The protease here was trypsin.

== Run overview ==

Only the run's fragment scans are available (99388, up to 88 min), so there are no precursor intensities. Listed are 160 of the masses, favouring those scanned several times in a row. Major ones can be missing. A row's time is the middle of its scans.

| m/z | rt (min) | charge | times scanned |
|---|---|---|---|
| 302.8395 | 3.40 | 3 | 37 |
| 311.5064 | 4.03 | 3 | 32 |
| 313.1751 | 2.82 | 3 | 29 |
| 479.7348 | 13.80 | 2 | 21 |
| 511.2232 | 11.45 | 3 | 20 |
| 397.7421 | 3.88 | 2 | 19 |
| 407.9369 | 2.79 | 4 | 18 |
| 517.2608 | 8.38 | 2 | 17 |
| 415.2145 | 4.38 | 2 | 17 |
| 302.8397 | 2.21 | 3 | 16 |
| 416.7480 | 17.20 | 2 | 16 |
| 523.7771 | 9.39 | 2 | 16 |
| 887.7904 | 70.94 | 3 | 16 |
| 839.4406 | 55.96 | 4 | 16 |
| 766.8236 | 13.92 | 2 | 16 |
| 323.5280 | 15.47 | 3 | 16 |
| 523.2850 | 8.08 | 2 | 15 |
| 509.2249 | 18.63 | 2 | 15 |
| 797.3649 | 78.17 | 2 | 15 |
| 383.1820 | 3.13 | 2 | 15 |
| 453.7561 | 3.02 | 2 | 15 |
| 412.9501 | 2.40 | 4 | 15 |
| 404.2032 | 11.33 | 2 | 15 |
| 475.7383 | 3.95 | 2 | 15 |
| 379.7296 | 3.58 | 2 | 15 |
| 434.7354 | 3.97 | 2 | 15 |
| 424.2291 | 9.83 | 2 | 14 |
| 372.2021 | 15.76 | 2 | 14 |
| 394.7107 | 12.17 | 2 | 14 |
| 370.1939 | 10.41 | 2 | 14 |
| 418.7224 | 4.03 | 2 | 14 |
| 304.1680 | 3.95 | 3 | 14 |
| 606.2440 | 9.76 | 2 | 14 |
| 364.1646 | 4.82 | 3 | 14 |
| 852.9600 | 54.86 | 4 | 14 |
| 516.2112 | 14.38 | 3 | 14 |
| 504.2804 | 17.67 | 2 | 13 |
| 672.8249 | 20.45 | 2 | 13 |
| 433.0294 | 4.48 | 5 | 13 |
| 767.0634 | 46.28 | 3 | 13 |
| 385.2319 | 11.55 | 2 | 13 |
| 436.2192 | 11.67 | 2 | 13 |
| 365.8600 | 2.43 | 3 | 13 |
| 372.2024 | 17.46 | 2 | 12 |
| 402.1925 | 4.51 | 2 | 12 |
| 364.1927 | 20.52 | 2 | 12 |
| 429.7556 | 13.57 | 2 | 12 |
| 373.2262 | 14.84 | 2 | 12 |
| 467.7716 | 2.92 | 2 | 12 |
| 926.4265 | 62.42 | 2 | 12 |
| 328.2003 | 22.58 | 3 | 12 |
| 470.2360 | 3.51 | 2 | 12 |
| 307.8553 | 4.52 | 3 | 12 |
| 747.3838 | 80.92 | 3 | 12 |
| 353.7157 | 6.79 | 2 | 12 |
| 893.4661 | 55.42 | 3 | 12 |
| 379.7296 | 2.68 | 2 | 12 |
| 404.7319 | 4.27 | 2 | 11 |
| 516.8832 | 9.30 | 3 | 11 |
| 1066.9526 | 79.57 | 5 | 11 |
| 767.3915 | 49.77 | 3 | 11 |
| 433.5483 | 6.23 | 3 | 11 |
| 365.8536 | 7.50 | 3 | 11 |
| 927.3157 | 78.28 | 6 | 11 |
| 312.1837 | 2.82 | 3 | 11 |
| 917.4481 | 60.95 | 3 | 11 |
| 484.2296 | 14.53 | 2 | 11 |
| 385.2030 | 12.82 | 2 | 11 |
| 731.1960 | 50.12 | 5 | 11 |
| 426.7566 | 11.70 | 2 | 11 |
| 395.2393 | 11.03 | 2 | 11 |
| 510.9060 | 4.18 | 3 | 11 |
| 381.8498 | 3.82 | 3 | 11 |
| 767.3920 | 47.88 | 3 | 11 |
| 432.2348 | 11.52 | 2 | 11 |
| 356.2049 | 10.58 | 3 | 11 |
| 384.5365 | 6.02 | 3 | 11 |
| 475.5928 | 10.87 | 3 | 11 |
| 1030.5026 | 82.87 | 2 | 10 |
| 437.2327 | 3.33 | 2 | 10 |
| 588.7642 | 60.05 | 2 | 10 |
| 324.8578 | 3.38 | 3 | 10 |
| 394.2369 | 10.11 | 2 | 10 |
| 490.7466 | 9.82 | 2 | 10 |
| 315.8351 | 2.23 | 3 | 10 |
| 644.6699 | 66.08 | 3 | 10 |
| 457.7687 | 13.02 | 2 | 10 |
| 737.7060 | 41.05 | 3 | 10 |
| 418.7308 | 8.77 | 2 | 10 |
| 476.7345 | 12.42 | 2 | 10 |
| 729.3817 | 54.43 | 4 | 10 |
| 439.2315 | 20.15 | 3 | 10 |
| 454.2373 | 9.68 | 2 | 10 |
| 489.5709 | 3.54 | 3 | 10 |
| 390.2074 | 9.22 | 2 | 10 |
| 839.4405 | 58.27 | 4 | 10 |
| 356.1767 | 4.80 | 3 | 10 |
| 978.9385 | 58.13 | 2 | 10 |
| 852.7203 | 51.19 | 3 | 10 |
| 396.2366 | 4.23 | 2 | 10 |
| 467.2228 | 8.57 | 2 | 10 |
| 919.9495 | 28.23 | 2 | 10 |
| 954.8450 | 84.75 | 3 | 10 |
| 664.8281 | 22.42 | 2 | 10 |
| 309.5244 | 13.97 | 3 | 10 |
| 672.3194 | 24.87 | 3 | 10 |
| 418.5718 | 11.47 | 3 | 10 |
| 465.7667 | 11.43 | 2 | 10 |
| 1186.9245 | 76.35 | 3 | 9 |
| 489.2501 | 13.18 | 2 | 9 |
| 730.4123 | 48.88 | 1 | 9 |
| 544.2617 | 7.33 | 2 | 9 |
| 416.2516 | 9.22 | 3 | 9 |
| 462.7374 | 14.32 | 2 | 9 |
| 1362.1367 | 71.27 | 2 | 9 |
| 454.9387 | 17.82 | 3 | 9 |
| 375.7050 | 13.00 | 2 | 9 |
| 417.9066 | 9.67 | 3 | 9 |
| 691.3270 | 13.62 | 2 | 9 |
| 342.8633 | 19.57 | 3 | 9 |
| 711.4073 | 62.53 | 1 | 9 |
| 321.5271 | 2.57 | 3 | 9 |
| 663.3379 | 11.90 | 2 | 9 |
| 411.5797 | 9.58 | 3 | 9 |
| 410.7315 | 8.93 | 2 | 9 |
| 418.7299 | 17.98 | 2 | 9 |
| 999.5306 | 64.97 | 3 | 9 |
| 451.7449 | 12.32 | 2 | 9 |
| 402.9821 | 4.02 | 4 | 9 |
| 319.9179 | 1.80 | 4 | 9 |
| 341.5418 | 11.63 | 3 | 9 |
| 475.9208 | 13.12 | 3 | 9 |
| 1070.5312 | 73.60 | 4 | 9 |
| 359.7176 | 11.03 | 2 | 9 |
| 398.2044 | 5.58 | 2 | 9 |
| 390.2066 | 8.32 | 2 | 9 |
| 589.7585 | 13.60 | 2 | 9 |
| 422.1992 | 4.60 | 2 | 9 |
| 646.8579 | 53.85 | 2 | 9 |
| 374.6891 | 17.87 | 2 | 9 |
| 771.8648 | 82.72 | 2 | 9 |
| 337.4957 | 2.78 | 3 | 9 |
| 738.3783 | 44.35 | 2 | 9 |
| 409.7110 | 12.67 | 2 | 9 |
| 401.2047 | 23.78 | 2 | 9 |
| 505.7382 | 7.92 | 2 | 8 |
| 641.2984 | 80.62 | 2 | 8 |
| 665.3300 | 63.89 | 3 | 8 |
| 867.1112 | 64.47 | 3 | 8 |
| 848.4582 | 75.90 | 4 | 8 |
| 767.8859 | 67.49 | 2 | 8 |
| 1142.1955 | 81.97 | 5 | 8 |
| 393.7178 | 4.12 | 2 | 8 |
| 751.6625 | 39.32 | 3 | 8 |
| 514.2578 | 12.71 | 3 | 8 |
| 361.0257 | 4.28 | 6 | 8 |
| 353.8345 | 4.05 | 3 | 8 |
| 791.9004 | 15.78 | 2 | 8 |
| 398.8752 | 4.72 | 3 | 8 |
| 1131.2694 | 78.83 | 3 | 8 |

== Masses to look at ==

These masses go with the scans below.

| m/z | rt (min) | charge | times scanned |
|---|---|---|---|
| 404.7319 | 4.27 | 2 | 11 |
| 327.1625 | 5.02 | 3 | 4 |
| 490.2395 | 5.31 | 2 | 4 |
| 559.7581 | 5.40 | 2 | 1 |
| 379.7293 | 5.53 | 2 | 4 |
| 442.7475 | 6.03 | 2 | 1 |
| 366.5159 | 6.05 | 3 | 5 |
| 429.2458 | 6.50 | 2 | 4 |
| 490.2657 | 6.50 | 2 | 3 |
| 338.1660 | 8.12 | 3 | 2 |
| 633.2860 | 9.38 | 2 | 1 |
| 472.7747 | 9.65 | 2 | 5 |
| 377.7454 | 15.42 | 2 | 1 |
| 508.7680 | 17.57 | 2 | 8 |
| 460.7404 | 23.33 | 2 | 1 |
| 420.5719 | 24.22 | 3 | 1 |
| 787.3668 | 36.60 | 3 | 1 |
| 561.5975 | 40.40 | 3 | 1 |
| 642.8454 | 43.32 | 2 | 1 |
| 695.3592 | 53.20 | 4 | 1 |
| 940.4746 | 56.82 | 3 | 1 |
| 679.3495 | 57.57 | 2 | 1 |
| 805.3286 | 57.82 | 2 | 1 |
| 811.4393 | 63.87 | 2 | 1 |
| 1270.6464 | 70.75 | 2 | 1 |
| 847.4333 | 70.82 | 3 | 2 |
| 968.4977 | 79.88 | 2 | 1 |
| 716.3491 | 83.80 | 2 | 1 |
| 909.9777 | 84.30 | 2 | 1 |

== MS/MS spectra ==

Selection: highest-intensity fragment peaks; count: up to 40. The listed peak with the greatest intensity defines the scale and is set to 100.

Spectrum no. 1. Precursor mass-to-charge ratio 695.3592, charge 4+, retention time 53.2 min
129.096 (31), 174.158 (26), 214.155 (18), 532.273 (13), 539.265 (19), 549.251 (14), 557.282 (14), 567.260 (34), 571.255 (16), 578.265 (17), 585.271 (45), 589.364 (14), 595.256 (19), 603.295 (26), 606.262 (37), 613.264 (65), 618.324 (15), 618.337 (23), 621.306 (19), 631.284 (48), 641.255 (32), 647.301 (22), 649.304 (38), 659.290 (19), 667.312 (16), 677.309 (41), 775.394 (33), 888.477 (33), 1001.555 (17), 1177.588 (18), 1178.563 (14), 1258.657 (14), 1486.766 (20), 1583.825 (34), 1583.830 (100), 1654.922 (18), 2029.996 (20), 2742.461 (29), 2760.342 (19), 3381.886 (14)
Fragment assignments:
y4 532.273
y5 647.301
y6 775.394
y7 888.477
y8 1001.555
y10 1258.657
y12 1486.766
y13 1583.830
y17 2029.996
b6-H2O 618.337
b11-H2O 1177.588
b11-NH3 1178.563
a2 214.155
Ranked matches: {"QLVSAHLTETDPEVEQIIKDEIDR": "90%"}

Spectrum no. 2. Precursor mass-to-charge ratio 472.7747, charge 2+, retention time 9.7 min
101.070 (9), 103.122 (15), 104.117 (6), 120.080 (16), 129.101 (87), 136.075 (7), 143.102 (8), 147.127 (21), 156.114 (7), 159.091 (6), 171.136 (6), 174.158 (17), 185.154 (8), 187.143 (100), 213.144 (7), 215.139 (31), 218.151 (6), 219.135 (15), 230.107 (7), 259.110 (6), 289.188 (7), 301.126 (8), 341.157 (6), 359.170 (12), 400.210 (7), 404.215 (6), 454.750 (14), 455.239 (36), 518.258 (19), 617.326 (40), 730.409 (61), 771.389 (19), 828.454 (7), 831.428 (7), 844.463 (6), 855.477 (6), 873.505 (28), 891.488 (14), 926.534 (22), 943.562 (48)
Fragment assignments:
y2 218.151
y3 289.188
y4 404.215
y5 518.258
y6 617.326
y7 730.409
b2 215.139
y1-H2O 129.101
a2 187.143
Ranked matches: {"TLIVNDAAK": "99%"}

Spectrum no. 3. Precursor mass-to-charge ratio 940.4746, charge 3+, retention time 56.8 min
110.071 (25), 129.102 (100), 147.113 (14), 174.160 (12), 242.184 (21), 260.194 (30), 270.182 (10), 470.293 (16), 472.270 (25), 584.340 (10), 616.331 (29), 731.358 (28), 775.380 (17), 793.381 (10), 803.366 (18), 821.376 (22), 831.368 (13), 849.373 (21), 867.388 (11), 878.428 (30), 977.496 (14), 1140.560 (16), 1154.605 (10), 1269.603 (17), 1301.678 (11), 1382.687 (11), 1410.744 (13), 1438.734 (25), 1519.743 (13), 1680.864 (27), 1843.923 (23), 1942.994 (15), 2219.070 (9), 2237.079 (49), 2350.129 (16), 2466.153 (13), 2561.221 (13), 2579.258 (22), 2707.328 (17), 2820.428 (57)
Fragment assignments:
y1 147.113
y2 260.194
y4 472.270
y6 616.331
y21 2350.129
b2 242.184
b4 470.293
b5 584.340
b11 1154.605
b12 1301.678
b13 1438.734
b15 1680.864
b16 1843.923
b17 1942.994
y1-H2O 129.102
y20-NH3 2219.070
y23-NH3 2561.221
a13 1410.744
immonium H 110.071
Ranked matches: {"IKLDNPSGSLEFHLEYVFNGSPDIK": "90%"}

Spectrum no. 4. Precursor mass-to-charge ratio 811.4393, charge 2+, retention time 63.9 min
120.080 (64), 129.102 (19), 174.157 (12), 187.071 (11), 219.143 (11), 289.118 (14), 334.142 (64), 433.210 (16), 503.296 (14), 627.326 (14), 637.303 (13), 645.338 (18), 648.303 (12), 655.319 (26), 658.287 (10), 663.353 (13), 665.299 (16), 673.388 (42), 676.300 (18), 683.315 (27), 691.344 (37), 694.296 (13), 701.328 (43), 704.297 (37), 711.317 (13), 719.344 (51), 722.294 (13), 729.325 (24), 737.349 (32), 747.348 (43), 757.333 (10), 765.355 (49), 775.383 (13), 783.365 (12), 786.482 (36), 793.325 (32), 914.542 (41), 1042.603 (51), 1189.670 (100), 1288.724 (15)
Fragment assignments:
y4 503.296
y7 786.482
y8 914.542
y9 1042.603
y10 1189.670
y11 1288.724
b2 187.071
b3 334.142
b4 433.210
immonium F 120.080
Ranked matches: {"DAFVFQQLGINTIR": "99%"}

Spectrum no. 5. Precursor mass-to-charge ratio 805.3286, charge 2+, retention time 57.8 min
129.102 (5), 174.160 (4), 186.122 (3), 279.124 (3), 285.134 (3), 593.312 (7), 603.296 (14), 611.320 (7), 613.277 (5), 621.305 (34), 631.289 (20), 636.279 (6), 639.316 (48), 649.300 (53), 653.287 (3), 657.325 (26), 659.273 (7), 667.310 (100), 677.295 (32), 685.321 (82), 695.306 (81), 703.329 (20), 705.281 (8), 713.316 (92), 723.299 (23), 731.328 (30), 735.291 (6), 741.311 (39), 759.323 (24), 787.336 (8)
Fragment assignments: no ion series assigned
Ranked matches: no confident match

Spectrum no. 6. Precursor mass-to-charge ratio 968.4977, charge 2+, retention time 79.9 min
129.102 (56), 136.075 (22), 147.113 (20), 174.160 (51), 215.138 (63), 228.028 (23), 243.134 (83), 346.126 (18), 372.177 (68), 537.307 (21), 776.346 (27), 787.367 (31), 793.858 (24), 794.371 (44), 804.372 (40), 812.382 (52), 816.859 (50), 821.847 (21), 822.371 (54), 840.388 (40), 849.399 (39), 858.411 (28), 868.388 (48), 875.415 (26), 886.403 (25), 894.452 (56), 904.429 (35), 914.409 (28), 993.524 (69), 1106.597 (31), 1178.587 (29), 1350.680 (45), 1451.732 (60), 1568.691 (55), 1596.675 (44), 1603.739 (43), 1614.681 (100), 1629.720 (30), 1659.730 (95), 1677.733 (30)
Fragment assignments:
y1 147.113
y4 537.307
y7 894.452
y8 993.524
y9 1106.597
y11 1350.680
y12 1451.732
b2 243.134
b3 372.177
y1-H2O 129.102
a2 215.138
TDE internal 346.126
immonium Y 136.075
Ranked matches: {"IEELTDEIVDELNYLK": "99%"}

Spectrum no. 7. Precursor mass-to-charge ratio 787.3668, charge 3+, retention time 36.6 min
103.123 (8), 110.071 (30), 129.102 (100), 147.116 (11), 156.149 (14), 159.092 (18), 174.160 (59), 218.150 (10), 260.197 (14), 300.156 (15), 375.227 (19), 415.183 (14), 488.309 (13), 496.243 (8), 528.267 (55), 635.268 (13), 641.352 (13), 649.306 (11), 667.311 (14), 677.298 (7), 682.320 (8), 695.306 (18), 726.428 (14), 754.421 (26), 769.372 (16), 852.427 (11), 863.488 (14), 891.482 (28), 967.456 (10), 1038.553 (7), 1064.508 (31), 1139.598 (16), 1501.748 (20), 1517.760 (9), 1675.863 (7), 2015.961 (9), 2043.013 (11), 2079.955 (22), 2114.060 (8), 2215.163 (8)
Fragment assignments:
y2 260.197
y3 375.227
y1-H2O 129.102
immonium W 159.092
Ranked matches: {"KIQDEDN(+0.98)WFEINEYTGDLK picked at isotope +2": "25%", "KIQDEDNWFEIN(+0.98)EYTGDLK picked at isotope +2": "20%", "NEPASGNTQM(+15.99)NGPDGKENKDIK": "10%", "KIQ(+0.98)DEDNWFEINEYTGDLK picked at isotope +2": "5%"}

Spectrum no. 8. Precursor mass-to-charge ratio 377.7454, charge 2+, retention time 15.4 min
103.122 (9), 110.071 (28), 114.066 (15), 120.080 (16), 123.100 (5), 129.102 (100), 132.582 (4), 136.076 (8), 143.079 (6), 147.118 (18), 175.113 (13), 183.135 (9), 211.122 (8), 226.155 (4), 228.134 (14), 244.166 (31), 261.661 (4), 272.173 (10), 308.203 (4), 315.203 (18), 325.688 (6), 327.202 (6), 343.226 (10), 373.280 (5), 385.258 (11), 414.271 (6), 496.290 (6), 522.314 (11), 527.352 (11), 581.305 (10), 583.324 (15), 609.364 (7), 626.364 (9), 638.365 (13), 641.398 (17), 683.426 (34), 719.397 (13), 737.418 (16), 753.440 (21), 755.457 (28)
Fragment assignments:
y2 244.166
y3 315.203
y4 414.271
y5 527.352
y6 641.398
b2 228.134
y1-H2O 129.102
y2-H2O 226.155
Ranked matches: {"INLVAPK": "98%"}

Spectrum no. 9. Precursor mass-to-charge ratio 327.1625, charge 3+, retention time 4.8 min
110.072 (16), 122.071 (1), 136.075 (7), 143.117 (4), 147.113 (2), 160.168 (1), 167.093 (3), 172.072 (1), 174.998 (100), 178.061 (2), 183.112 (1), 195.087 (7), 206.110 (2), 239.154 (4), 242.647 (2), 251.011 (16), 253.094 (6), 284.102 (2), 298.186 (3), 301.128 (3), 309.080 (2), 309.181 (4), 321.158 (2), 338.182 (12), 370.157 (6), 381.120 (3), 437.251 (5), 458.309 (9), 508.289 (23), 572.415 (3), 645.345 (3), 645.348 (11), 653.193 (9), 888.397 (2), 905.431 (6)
Fragment assignments:
y2 338.182
y3 437.251
y4 508.289
y5 645.348
b2 172.072
y7-NH3 905.431
p-H2O+++ 321.158
immonium H 110.072
immonium Y 136.075
Ranked matches: {"GNYHAVYR": "99%"}

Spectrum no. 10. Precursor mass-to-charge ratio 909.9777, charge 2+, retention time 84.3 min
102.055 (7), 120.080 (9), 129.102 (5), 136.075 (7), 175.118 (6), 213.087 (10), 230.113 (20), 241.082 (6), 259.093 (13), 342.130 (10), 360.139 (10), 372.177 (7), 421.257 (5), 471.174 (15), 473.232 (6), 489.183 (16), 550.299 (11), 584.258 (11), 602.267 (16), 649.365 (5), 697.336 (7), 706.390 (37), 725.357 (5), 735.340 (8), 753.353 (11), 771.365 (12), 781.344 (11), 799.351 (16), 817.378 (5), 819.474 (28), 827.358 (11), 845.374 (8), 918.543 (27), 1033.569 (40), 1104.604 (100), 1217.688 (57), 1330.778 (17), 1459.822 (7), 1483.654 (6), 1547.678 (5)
Fragment assignments:
y1 175.118
y3 421.257
y4 550.299
y5 649.365
y6 706.390
y7 819.474
y8 918.543
y9 1033.569
y10 1104.604
y11 1217.688
y12 1330.778
y13 1459.822
b3 360.139
b4 489.183
b5 602.267
b2-H2O 213.087
b3-H2O 342.130
b4-H2O 471.174
b5-H2O 584.258
b6-H2O 697.336
a1 102.055
EE-H2O internal 241.082
EE internal 259.093
EEL internal 372.177
immonium F 120.080
Ranked matches: {"ETEELIADVLGVEVFR": "98%"}

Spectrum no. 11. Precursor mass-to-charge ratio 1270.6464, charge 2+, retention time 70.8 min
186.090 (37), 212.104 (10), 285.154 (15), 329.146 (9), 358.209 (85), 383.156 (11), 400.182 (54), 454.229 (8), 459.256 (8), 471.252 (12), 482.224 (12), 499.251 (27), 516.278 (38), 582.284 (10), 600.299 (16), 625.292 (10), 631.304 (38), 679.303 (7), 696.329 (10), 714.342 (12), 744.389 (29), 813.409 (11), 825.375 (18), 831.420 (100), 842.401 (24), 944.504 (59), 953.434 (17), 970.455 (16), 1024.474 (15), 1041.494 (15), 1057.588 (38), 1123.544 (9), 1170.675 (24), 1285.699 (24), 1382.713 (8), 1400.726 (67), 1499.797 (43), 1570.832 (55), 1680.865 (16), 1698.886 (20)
Fragment assignments:
y3 358.209
y4 459.256
y5 516.278
y6 631.304
y7 744.389
y8 831.420
y9 944.504
y10 1057.588
y11 1170.675
y12 1285.699
y13 1400.726
y14 1499.797
y15 1570.832
y16 1698.886
b2 186.090
b3 285.154
b4 400.182
b5 499.251
b6 600.299
b7 714.342
b8 842.401
b9 970.455
b10 1041.494
y8-H2O 813.409
y13-H2O 1382.713
b4-NH3 383.156
b5-NH3 482.224
b6-H2O 582.284
b7-H2O 696.329
b8-NH3 825.375
b9-NH3 953.434
b10-NH3 1024.474
b11-NH3 1123.544
a5 471.252
PN internal 212.104
NVD internal 329.146
Ranked matches: {"ANVDVTNQQAVDDLLLSLDGTPNK": "99%"}

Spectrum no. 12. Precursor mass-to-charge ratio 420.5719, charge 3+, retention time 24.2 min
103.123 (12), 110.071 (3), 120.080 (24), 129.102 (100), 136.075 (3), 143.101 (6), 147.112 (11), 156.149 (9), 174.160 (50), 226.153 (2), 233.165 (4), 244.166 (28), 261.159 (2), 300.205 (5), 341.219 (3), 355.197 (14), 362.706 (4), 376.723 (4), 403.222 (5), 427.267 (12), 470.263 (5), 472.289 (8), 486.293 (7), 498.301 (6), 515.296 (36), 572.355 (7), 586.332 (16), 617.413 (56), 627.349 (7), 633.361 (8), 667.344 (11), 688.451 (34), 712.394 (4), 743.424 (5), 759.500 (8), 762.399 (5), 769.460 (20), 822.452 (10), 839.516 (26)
Fragment assignments:
y1 147.112
y2 244.166
y4 486.293
y5 633.361
y6 762.399
b4 427.267
b5 498.301
b6 627.349
y1-H2O 129.102
y2-H2O 226.153
y3-H2O 355.197
immonium F 120.080
Ranked matches: {"KLNAAEFIEPK": "99%"}

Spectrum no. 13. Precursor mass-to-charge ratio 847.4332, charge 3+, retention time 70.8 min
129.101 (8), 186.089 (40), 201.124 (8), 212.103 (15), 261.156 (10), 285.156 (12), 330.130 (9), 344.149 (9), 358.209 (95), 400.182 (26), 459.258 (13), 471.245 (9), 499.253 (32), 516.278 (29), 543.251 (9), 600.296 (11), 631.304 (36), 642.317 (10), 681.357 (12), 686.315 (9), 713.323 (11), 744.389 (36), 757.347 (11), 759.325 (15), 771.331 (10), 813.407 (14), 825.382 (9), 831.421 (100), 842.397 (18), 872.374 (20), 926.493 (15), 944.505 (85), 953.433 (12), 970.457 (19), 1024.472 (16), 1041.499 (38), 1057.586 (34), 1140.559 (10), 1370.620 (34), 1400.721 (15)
The same neutral mass as scan 11, at another charge and at about the same time. The peaks in common include that scan's y4, y5, y6, y7, y8, y9, y10 and y13.
Fragment assignments:
y2 261.156
y3 358.209
y4 459.258
y5 516.278
y6 631.304
y7 744.389
y8 831.421
y9 944.505
y10 1057.586
y13 1400.721
b2 186.089
b3 285.156
b4 400.182
b5 499.253
b6 600.296
b8 842.397
b9 970.457
b10 1041.499
b11 1140.559
b13 1370.620
y1-H2O 129.101
y8-H2O 813.407
y9-H2O 926.493
b8-NH3 825.382
b9-NH3 953.433
b10-NH3 1024.472
VT internal 201.124
PN internal 212.103
VDD internal 330.130
Ranked matches: {"ANVDVTNQQAVDDLLLSLDGTPNK": "99%"}

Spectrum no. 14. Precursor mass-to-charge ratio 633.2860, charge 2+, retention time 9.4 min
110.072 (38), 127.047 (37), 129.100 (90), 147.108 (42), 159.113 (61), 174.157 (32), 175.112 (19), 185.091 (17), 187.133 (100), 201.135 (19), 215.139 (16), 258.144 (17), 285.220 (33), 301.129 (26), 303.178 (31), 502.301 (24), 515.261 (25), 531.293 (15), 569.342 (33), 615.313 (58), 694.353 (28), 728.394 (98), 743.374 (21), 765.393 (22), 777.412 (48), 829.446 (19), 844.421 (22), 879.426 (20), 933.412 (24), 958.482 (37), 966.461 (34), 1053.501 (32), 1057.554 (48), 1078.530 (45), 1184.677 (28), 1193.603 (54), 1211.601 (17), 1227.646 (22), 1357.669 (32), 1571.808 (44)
Fragment assignments:
y2 303.178
y4 531.293
y5 694.353
y6 765.393
y7 879.426
y8 966.461
y9 1053.501
a2 185.091
Ranked matches: {"DPSSNAYLDQR": "90%"}

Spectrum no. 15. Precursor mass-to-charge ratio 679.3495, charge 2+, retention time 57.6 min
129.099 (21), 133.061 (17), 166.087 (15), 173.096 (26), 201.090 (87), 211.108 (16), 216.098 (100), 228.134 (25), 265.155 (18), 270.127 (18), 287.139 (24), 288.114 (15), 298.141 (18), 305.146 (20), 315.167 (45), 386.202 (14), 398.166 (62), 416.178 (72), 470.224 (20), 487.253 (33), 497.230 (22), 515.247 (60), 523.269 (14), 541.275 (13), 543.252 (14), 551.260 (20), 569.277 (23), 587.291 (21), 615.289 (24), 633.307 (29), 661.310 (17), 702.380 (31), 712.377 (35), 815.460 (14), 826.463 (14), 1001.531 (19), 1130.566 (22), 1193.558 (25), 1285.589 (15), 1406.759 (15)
Fragment assignments:
y7 702.380
y8 815.460
y10 1001.531
y11 1130.566
b2 228.134
b2-NH3 211.108
Ranked matches: {"NLEDAIAALENGK": "90%"}

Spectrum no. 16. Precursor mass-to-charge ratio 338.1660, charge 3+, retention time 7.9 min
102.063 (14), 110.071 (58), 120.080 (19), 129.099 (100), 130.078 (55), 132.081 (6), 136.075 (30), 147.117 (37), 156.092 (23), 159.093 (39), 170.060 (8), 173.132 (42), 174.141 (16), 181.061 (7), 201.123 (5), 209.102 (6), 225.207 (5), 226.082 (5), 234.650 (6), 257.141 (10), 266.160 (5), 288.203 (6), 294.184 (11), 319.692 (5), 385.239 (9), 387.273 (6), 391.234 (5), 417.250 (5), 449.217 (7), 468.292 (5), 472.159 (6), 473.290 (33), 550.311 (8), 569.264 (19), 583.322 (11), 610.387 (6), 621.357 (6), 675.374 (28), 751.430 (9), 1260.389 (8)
Fragment assignments:
y4 468.292
y4++ 234.650
y5 583.322
y2-H2O 266.160
b2-H2O 226.082
immonium H 110.071
immonium W 159.093
Ranked matches: {"ENWDALHK": "90%"}

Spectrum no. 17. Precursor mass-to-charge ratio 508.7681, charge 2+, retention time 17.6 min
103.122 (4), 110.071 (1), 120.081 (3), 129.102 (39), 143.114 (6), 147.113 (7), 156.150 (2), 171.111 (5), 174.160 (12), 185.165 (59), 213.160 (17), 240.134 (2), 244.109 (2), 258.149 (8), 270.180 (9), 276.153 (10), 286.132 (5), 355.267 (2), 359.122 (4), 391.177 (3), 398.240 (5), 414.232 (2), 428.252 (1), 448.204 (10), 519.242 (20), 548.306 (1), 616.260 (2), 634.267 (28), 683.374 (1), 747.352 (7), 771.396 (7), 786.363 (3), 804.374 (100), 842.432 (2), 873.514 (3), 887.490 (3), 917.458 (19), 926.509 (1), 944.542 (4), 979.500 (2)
Fragment assignments:
y1 147.113
y2 276.153
y4 448.204
y5 519.242
y6 634.267
y7 747.352
y8 804.374
y9 917.458
b2 213.160
b3 270.180
y1-H2O 129.102
y6-H2O 616.260
y8-H2O 786.363
a2 185.165
LG internal 171.111
DAGD internal 359.122
Ranked matches: {"VLGIDAGDEK": "99%"}

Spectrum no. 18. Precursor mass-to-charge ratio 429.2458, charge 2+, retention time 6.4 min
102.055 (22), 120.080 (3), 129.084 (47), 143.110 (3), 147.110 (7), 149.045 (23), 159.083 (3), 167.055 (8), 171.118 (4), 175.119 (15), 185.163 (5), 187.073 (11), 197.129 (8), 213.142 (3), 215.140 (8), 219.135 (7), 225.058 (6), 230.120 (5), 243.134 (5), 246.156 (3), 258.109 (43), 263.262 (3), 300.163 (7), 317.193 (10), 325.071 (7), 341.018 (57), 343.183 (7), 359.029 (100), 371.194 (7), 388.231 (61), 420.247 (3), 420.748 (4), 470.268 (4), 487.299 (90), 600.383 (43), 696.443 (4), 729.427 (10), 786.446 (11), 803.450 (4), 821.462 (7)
Fragment assignments:
y1 175.119
y2 246.156
y3 317.193
y4 388.231
y5 487.299
y6 600.383
y7 729.427
y8 786.446
b3 258.109
b4 371.194
y3-NH3 300.163
GE internal 187.073
EI-CO internal 215.140
EI internal 243.134
immonium E 102.055
Ranked matches: {"AGEIVAAAR": "99%"}

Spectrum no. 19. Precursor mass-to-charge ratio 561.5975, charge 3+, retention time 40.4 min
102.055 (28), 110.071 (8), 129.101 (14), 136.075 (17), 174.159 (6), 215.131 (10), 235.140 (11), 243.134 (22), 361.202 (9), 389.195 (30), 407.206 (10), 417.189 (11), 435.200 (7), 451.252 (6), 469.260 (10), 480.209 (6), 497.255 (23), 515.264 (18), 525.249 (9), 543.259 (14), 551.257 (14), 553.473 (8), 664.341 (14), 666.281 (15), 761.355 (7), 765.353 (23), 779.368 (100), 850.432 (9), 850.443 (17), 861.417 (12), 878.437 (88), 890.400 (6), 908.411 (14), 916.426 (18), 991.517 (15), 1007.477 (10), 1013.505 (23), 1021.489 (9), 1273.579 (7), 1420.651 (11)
Fragment assignments:
y7 779.368
y8 916.426
y11 1273.579
y12 1420.651
y7-H2O 761.355
a2 235.140
immonium E 102.055
immonium H 110.071
immonium Y 136.075
Ranked matches: {"VYFDIEHGDEFVGR": "90%"}

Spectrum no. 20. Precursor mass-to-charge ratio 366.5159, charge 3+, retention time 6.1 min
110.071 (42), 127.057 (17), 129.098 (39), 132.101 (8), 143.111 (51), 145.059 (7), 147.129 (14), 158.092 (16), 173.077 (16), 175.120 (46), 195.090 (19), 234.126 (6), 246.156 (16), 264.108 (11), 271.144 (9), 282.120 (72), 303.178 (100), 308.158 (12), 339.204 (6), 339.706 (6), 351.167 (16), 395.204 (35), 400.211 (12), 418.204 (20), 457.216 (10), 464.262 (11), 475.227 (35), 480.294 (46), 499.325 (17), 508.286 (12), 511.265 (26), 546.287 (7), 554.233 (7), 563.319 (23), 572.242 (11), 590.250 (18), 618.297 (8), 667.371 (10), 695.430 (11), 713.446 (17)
Fragment assignments:
y1 175.120
y2 246.156
y3 303.178
y4 418.204
y5 475.227
y6 590.250
b2 145.059
b3 282.120
b4 395.204
b5 508.286
y1-NH3 158.092
y5-H2O 457.216
y6-H2O 572.242
b3-H2O 264.108
a5 480.294
immonium H 110.071
Ranked matches: {"SGHLLDGDGAR": "99%"}

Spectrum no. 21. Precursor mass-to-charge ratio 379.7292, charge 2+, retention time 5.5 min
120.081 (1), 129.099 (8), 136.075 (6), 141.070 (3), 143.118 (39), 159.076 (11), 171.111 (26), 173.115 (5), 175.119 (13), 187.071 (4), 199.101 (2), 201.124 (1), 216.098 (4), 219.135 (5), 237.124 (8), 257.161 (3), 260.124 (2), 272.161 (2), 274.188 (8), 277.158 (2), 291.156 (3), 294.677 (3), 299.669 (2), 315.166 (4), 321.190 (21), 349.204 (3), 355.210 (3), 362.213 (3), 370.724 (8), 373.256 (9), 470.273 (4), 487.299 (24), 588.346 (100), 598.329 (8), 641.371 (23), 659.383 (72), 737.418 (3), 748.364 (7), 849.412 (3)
Fragment assignments:
y1 175.119
y2 274.188
y3 373.256
y4 487.299
y5 588.346
y5++ 294.677
y6 659.383
b2 171.111
b3 272.161
y2-NH3 257.161
y4-NH3 470.273
y6-H2O 641.371
y6-H2O++ 321.190
a2 143.118
p-H2O++ 370.724
TN internal 216.098
TNV internal 315.166
Ranked matches: {"VATNVVR": "99%"}

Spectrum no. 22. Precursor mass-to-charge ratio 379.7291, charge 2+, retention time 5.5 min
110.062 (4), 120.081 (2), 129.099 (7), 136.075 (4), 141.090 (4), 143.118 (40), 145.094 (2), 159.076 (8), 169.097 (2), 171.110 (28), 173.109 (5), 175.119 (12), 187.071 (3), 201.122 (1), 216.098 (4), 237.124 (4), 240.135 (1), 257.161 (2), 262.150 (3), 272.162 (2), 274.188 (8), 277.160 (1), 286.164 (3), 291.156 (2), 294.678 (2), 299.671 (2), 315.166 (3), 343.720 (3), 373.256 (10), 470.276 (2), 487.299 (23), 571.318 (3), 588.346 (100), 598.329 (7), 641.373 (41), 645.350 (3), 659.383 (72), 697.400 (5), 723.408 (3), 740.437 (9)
Same precursor as scan 21 and at about the same time. Recurring here: that scan's b3, y1, y2, y3, y4, y5, y5++ and y6.
Fragment assignments:
y1 175.119
y2 274.188
y3 373.256
y4 487.299
y5 588.346
y5++ 294.678
y6 659.383
b2 171.110
b3 272.162
y2-NH3 257.161
y4-NH3 470.276
y5-NH3 571.318
y5-NH3++ 286.164
y6-H2O 641.373
a2 143.118
TN internal 216.098
TNV internal 315.166
Ranked matches: {"VATNVVR": "99%"}

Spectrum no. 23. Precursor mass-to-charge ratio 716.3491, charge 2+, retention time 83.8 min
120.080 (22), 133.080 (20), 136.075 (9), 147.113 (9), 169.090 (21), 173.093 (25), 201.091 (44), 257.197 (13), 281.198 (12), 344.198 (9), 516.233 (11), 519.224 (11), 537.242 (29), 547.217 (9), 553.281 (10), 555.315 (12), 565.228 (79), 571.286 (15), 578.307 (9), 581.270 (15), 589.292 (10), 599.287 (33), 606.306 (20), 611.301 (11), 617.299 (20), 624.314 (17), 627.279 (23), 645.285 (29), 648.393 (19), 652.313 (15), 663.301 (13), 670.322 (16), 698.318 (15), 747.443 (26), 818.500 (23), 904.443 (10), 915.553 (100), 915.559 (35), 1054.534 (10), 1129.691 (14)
Fragment assignments: no ion series assigned
Ranked matches: no confident match

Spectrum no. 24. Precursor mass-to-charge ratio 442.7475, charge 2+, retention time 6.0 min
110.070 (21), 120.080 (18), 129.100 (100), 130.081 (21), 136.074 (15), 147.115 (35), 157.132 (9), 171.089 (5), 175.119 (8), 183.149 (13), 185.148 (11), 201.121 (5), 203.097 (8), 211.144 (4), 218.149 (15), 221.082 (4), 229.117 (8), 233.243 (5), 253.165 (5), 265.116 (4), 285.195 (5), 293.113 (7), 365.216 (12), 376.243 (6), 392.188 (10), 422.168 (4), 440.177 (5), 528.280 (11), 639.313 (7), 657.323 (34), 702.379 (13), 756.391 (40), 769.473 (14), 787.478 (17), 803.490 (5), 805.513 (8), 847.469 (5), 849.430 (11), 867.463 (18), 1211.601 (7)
Fragment assignments:
y2 218.149
y3 365.216
y4 528.280
y5 657.323
y6 756.391
y1-H2O 129.100
y2-NH3 201.121
y5-H2O 639.313
b2-NH3 211.144
EYF-H2O internal 422.168
EYF internal 440.177
immonium F 120.080
immonium Y 136.074
Ranked matches: {"KVEYFAK": "99%"}

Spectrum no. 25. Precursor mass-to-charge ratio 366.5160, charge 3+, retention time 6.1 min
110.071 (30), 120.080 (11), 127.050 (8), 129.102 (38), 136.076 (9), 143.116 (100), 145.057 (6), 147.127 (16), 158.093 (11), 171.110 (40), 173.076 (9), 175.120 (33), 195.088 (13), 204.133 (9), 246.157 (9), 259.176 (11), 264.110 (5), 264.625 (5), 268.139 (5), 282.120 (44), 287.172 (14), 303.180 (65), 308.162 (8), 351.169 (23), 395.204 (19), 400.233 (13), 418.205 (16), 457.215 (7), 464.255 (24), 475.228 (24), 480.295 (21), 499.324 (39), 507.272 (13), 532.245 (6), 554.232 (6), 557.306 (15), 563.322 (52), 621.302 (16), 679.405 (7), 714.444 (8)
Same precursor as scan 20 and at about the same time. Shared peaks include that scan's b3, b4, y1, y2, y3, y4 and y5.
Fragment assignments:
y1 175.120
y2 246.157
y3 303.180
y4 418.205
y5 475.228
b3 282.120
b4 395.204
y1-NH3 158.093
y5-H2O 457.215
b2-H2O 127.050
b3-H2O 264.110
immonium H 110.071
Ranked matches: {"SGHLLDGDGAR": "99%"}

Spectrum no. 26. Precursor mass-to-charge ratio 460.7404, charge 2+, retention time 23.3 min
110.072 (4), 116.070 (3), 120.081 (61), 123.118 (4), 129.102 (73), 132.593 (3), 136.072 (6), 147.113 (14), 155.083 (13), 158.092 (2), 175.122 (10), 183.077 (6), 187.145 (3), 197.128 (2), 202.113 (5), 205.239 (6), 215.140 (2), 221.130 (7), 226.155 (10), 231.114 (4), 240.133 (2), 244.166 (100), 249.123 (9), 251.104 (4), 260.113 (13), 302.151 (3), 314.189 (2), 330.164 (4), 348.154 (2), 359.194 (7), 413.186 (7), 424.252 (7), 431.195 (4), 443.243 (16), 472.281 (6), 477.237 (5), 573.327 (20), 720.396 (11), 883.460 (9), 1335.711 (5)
Fragment assignments:
y1 147.113
y2 244.166
y3 359.194
y4 472.281
y5 573.327
y6 720.396
b3 348.154
y1-H2O 129.102
y2-H2O 226.155
b2-H2O 183.077
b4-H2O 431.195
TL-CO internal 187.145
TL-H2O internal 197.128
TL internal 215.140
FT-CO internal 221.130
FT-H2O internal 231.114
FT internal 249.123
FTLD internal 477.237
immonium F 120.081
Ranked matches: {"EAFTLDPK": "99%"}

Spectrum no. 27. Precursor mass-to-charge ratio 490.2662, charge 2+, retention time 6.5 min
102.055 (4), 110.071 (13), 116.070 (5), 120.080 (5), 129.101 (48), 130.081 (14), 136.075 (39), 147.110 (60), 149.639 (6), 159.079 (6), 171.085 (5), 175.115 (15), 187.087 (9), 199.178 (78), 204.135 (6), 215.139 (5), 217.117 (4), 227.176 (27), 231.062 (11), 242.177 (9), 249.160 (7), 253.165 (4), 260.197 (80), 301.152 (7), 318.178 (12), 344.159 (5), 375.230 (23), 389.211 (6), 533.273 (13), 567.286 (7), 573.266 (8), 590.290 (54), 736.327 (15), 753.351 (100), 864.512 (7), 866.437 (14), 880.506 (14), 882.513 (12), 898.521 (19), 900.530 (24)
Fragment assignments:
y1 147.110
y2 204.135
y3 318.178
y4 389.211
y6 533.273
y7 590.290
y8 753.351
y9 866.437
b2 227.176
y1-H2O 129.101
y3-NH3 301.152
y7-NH3 573.266
y8-NH3 736.327
immonium Y 136.075
Ranked matches: {"ILYGGSANGK": "99%"}

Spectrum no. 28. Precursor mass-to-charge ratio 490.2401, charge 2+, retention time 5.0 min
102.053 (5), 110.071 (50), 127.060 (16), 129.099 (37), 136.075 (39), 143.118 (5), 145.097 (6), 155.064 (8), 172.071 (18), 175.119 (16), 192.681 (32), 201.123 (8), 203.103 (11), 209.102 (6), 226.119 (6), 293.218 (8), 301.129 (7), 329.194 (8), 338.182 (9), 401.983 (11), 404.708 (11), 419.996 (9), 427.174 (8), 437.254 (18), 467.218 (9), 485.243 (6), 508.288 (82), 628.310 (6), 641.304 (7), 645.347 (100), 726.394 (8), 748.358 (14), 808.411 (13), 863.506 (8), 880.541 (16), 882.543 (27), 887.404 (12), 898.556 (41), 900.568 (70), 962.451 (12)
Same neutral mass as scan 9, in a different charge state and at about the same time. The peaks in common include scan 9's b2, y2, y3, y4 and y5.
Fragment assignments:
y1 175.119
y2 338.182
y3 437.254
y4 508.288
y5 645.347
y6 808.411
y6++ 404.708
b2 172.071
HA internal 209.102
YH internal 301.129
immonium H 110.071
immonium Y 136.075
Ranked matches: {"GNYHAVYR": "99%"}

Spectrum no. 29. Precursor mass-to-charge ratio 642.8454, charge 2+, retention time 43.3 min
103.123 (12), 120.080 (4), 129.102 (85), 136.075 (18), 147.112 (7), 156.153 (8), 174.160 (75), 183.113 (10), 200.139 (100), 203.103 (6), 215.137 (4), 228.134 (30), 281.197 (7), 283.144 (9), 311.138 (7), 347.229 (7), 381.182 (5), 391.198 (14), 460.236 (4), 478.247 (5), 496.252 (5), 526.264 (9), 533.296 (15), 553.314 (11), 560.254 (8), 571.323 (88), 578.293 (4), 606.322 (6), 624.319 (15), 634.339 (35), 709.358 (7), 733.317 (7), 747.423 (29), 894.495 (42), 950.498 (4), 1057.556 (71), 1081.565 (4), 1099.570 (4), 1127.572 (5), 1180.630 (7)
Fragment assignments:
y1 147.112
y3 347.229
y5 533.296
y6 634.339
y7 747.423
y8 894.495
y9 1057.556
b2 228.134
b3 391.198
y1-H2O 129.102
a2 200.139
IT internal 215.137
YF-CO internal 283.144
YF internal 311.138
immonium F 120.080
immonium Y 136.075
Ranked matches: {"NIYFITGESIK": "99%"}
Apparently also in the isolation window: TM(+15.99)QNLEIELQSQLSM(+15.99)K/3 at m/z 642.32, with y3 381.182, y6 709.358, b6 733.317, y8 950.498

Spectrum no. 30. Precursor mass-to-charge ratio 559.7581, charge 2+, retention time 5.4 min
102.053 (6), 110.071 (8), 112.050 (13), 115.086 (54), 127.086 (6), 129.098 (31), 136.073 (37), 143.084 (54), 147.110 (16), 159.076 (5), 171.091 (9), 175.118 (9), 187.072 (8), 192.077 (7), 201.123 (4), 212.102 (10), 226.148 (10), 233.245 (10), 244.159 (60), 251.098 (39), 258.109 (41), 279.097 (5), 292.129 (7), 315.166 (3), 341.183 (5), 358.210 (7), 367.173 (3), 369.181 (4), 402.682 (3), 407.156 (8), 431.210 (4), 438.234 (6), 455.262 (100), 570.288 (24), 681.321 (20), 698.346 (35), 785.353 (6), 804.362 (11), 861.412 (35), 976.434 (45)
Fragment assignments:
y1 147.110
y3 358.210
y4 455.262
y5 570.288
y6 698.346
y7 861.412
y7++ 431.210
y8 976.434
b2 143.084
b3 258.109
y3-NH3 341.183
y4-NH3 438.234
y6-NH3 681.321
a2 115.086
AD-CO internal 159.076
AD internal 187.072
PN internal 212.102
DY internal 279.097
YQ internal 292.129
DYQ internal 407.156
immonium Y 136.073
Ranked matches: {"AADYQDPNPK": "99%"}

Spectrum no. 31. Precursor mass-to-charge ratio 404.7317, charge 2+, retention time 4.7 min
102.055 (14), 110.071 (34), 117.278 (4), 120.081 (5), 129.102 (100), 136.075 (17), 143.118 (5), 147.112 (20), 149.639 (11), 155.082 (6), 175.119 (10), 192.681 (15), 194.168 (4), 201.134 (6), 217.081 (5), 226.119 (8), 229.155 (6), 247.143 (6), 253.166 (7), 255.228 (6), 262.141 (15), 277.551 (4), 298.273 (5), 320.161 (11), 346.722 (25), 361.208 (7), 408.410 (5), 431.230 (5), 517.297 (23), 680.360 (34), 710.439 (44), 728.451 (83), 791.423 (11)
Fragment assignments:
y1 147.112
y2 262.141
y3 361.208
y5 517.297
y6 680.360
y1-H2O 129.102
b4-NH3 431.230
YGV internal 320.161
immonium Y 136.075
Ranked matches: {"KYGVVDK": "98%"}

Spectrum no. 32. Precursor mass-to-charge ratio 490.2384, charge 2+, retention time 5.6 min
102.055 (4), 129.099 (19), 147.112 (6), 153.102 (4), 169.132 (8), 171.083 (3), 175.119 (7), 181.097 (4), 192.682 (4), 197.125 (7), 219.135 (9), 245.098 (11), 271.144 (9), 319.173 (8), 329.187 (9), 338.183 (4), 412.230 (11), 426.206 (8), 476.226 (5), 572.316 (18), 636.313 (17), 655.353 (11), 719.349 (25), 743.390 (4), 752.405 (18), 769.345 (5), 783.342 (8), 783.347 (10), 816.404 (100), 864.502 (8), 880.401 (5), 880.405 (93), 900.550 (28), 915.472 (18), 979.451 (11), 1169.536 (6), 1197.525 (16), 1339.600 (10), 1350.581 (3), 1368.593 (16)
Fragment assignments:
y1 175.119
y3 319.173
y6 636.313
y7 783.347
y8 880.401
b2 197.125
y6-CH4SO 572.316
y7-CH4SO 719.349
y8-CH4SO 816.404
a2 169.132
Ranked matches: {"VPM(+15.99)M(+15.99)GISGR": "90%"}

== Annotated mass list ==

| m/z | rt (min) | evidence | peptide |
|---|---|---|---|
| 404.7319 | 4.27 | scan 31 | KYGVVDK |
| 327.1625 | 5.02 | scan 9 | GNYHAVYR |
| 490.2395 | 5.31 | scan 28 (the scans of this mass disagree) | GNYHAVYR |
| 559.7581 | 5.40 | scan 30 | AADYQDPNPK |
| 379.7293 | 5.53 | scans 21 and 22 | VATNVVR |
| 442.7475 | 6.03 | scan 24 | KVEYFAK |
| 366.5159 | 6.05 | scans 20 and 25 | SGHLLDGDGAR |
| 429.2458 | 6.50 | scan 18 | AGEIVAAAR |
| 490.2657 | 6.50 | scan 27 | ILYGGSANGK |
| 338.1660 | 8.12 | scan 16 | ENWDALHK |
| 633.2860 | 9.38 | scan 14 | DPSSNAYLDQR |
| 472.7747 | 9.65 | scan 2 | TLIVNDAAK |
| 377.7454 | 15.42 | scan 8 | INLVAPK |
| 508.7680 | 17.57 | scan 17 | VLGIDAGDEK |
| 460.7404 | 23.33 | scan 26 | EAFTLDPK |
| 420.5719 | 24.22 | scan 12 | KLNAAEFIEPK |
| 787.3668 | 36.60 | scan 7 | KIQDEDN(+0.98)WFEINEYTGDLK picked at isotope +2 (only a guess) |
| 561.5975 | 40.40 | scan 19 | VYFDIEHGDEFVGR |
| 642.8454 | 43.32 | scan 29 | NIYFITGESIK |
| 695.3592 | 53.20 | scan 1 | QLVSAHLTETDPEVEQIIKDEIDR |
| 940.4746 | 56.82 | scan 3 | IKLDNPSGSLEFHLEYVFNGSPDIK |
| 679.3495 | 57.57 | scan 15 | NLEDAIAALENGK |
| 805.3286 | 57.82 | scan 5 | not assigned |
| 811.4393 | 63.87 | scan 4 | DAFVFQQLGINTIR |
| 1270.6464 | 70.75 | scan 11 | ANVDVTNQQAVDDLLLSLDGTPNK |
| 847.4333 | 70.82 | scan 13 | ANVDVTNQQAVDDLLLSLDGTPNK |
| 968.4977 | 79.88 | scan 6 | IEELTDEIVDELNYLK |
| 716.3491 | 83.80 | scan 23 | not assigned |
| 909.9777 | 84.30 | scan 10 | ETEELIADVLGVEVFR |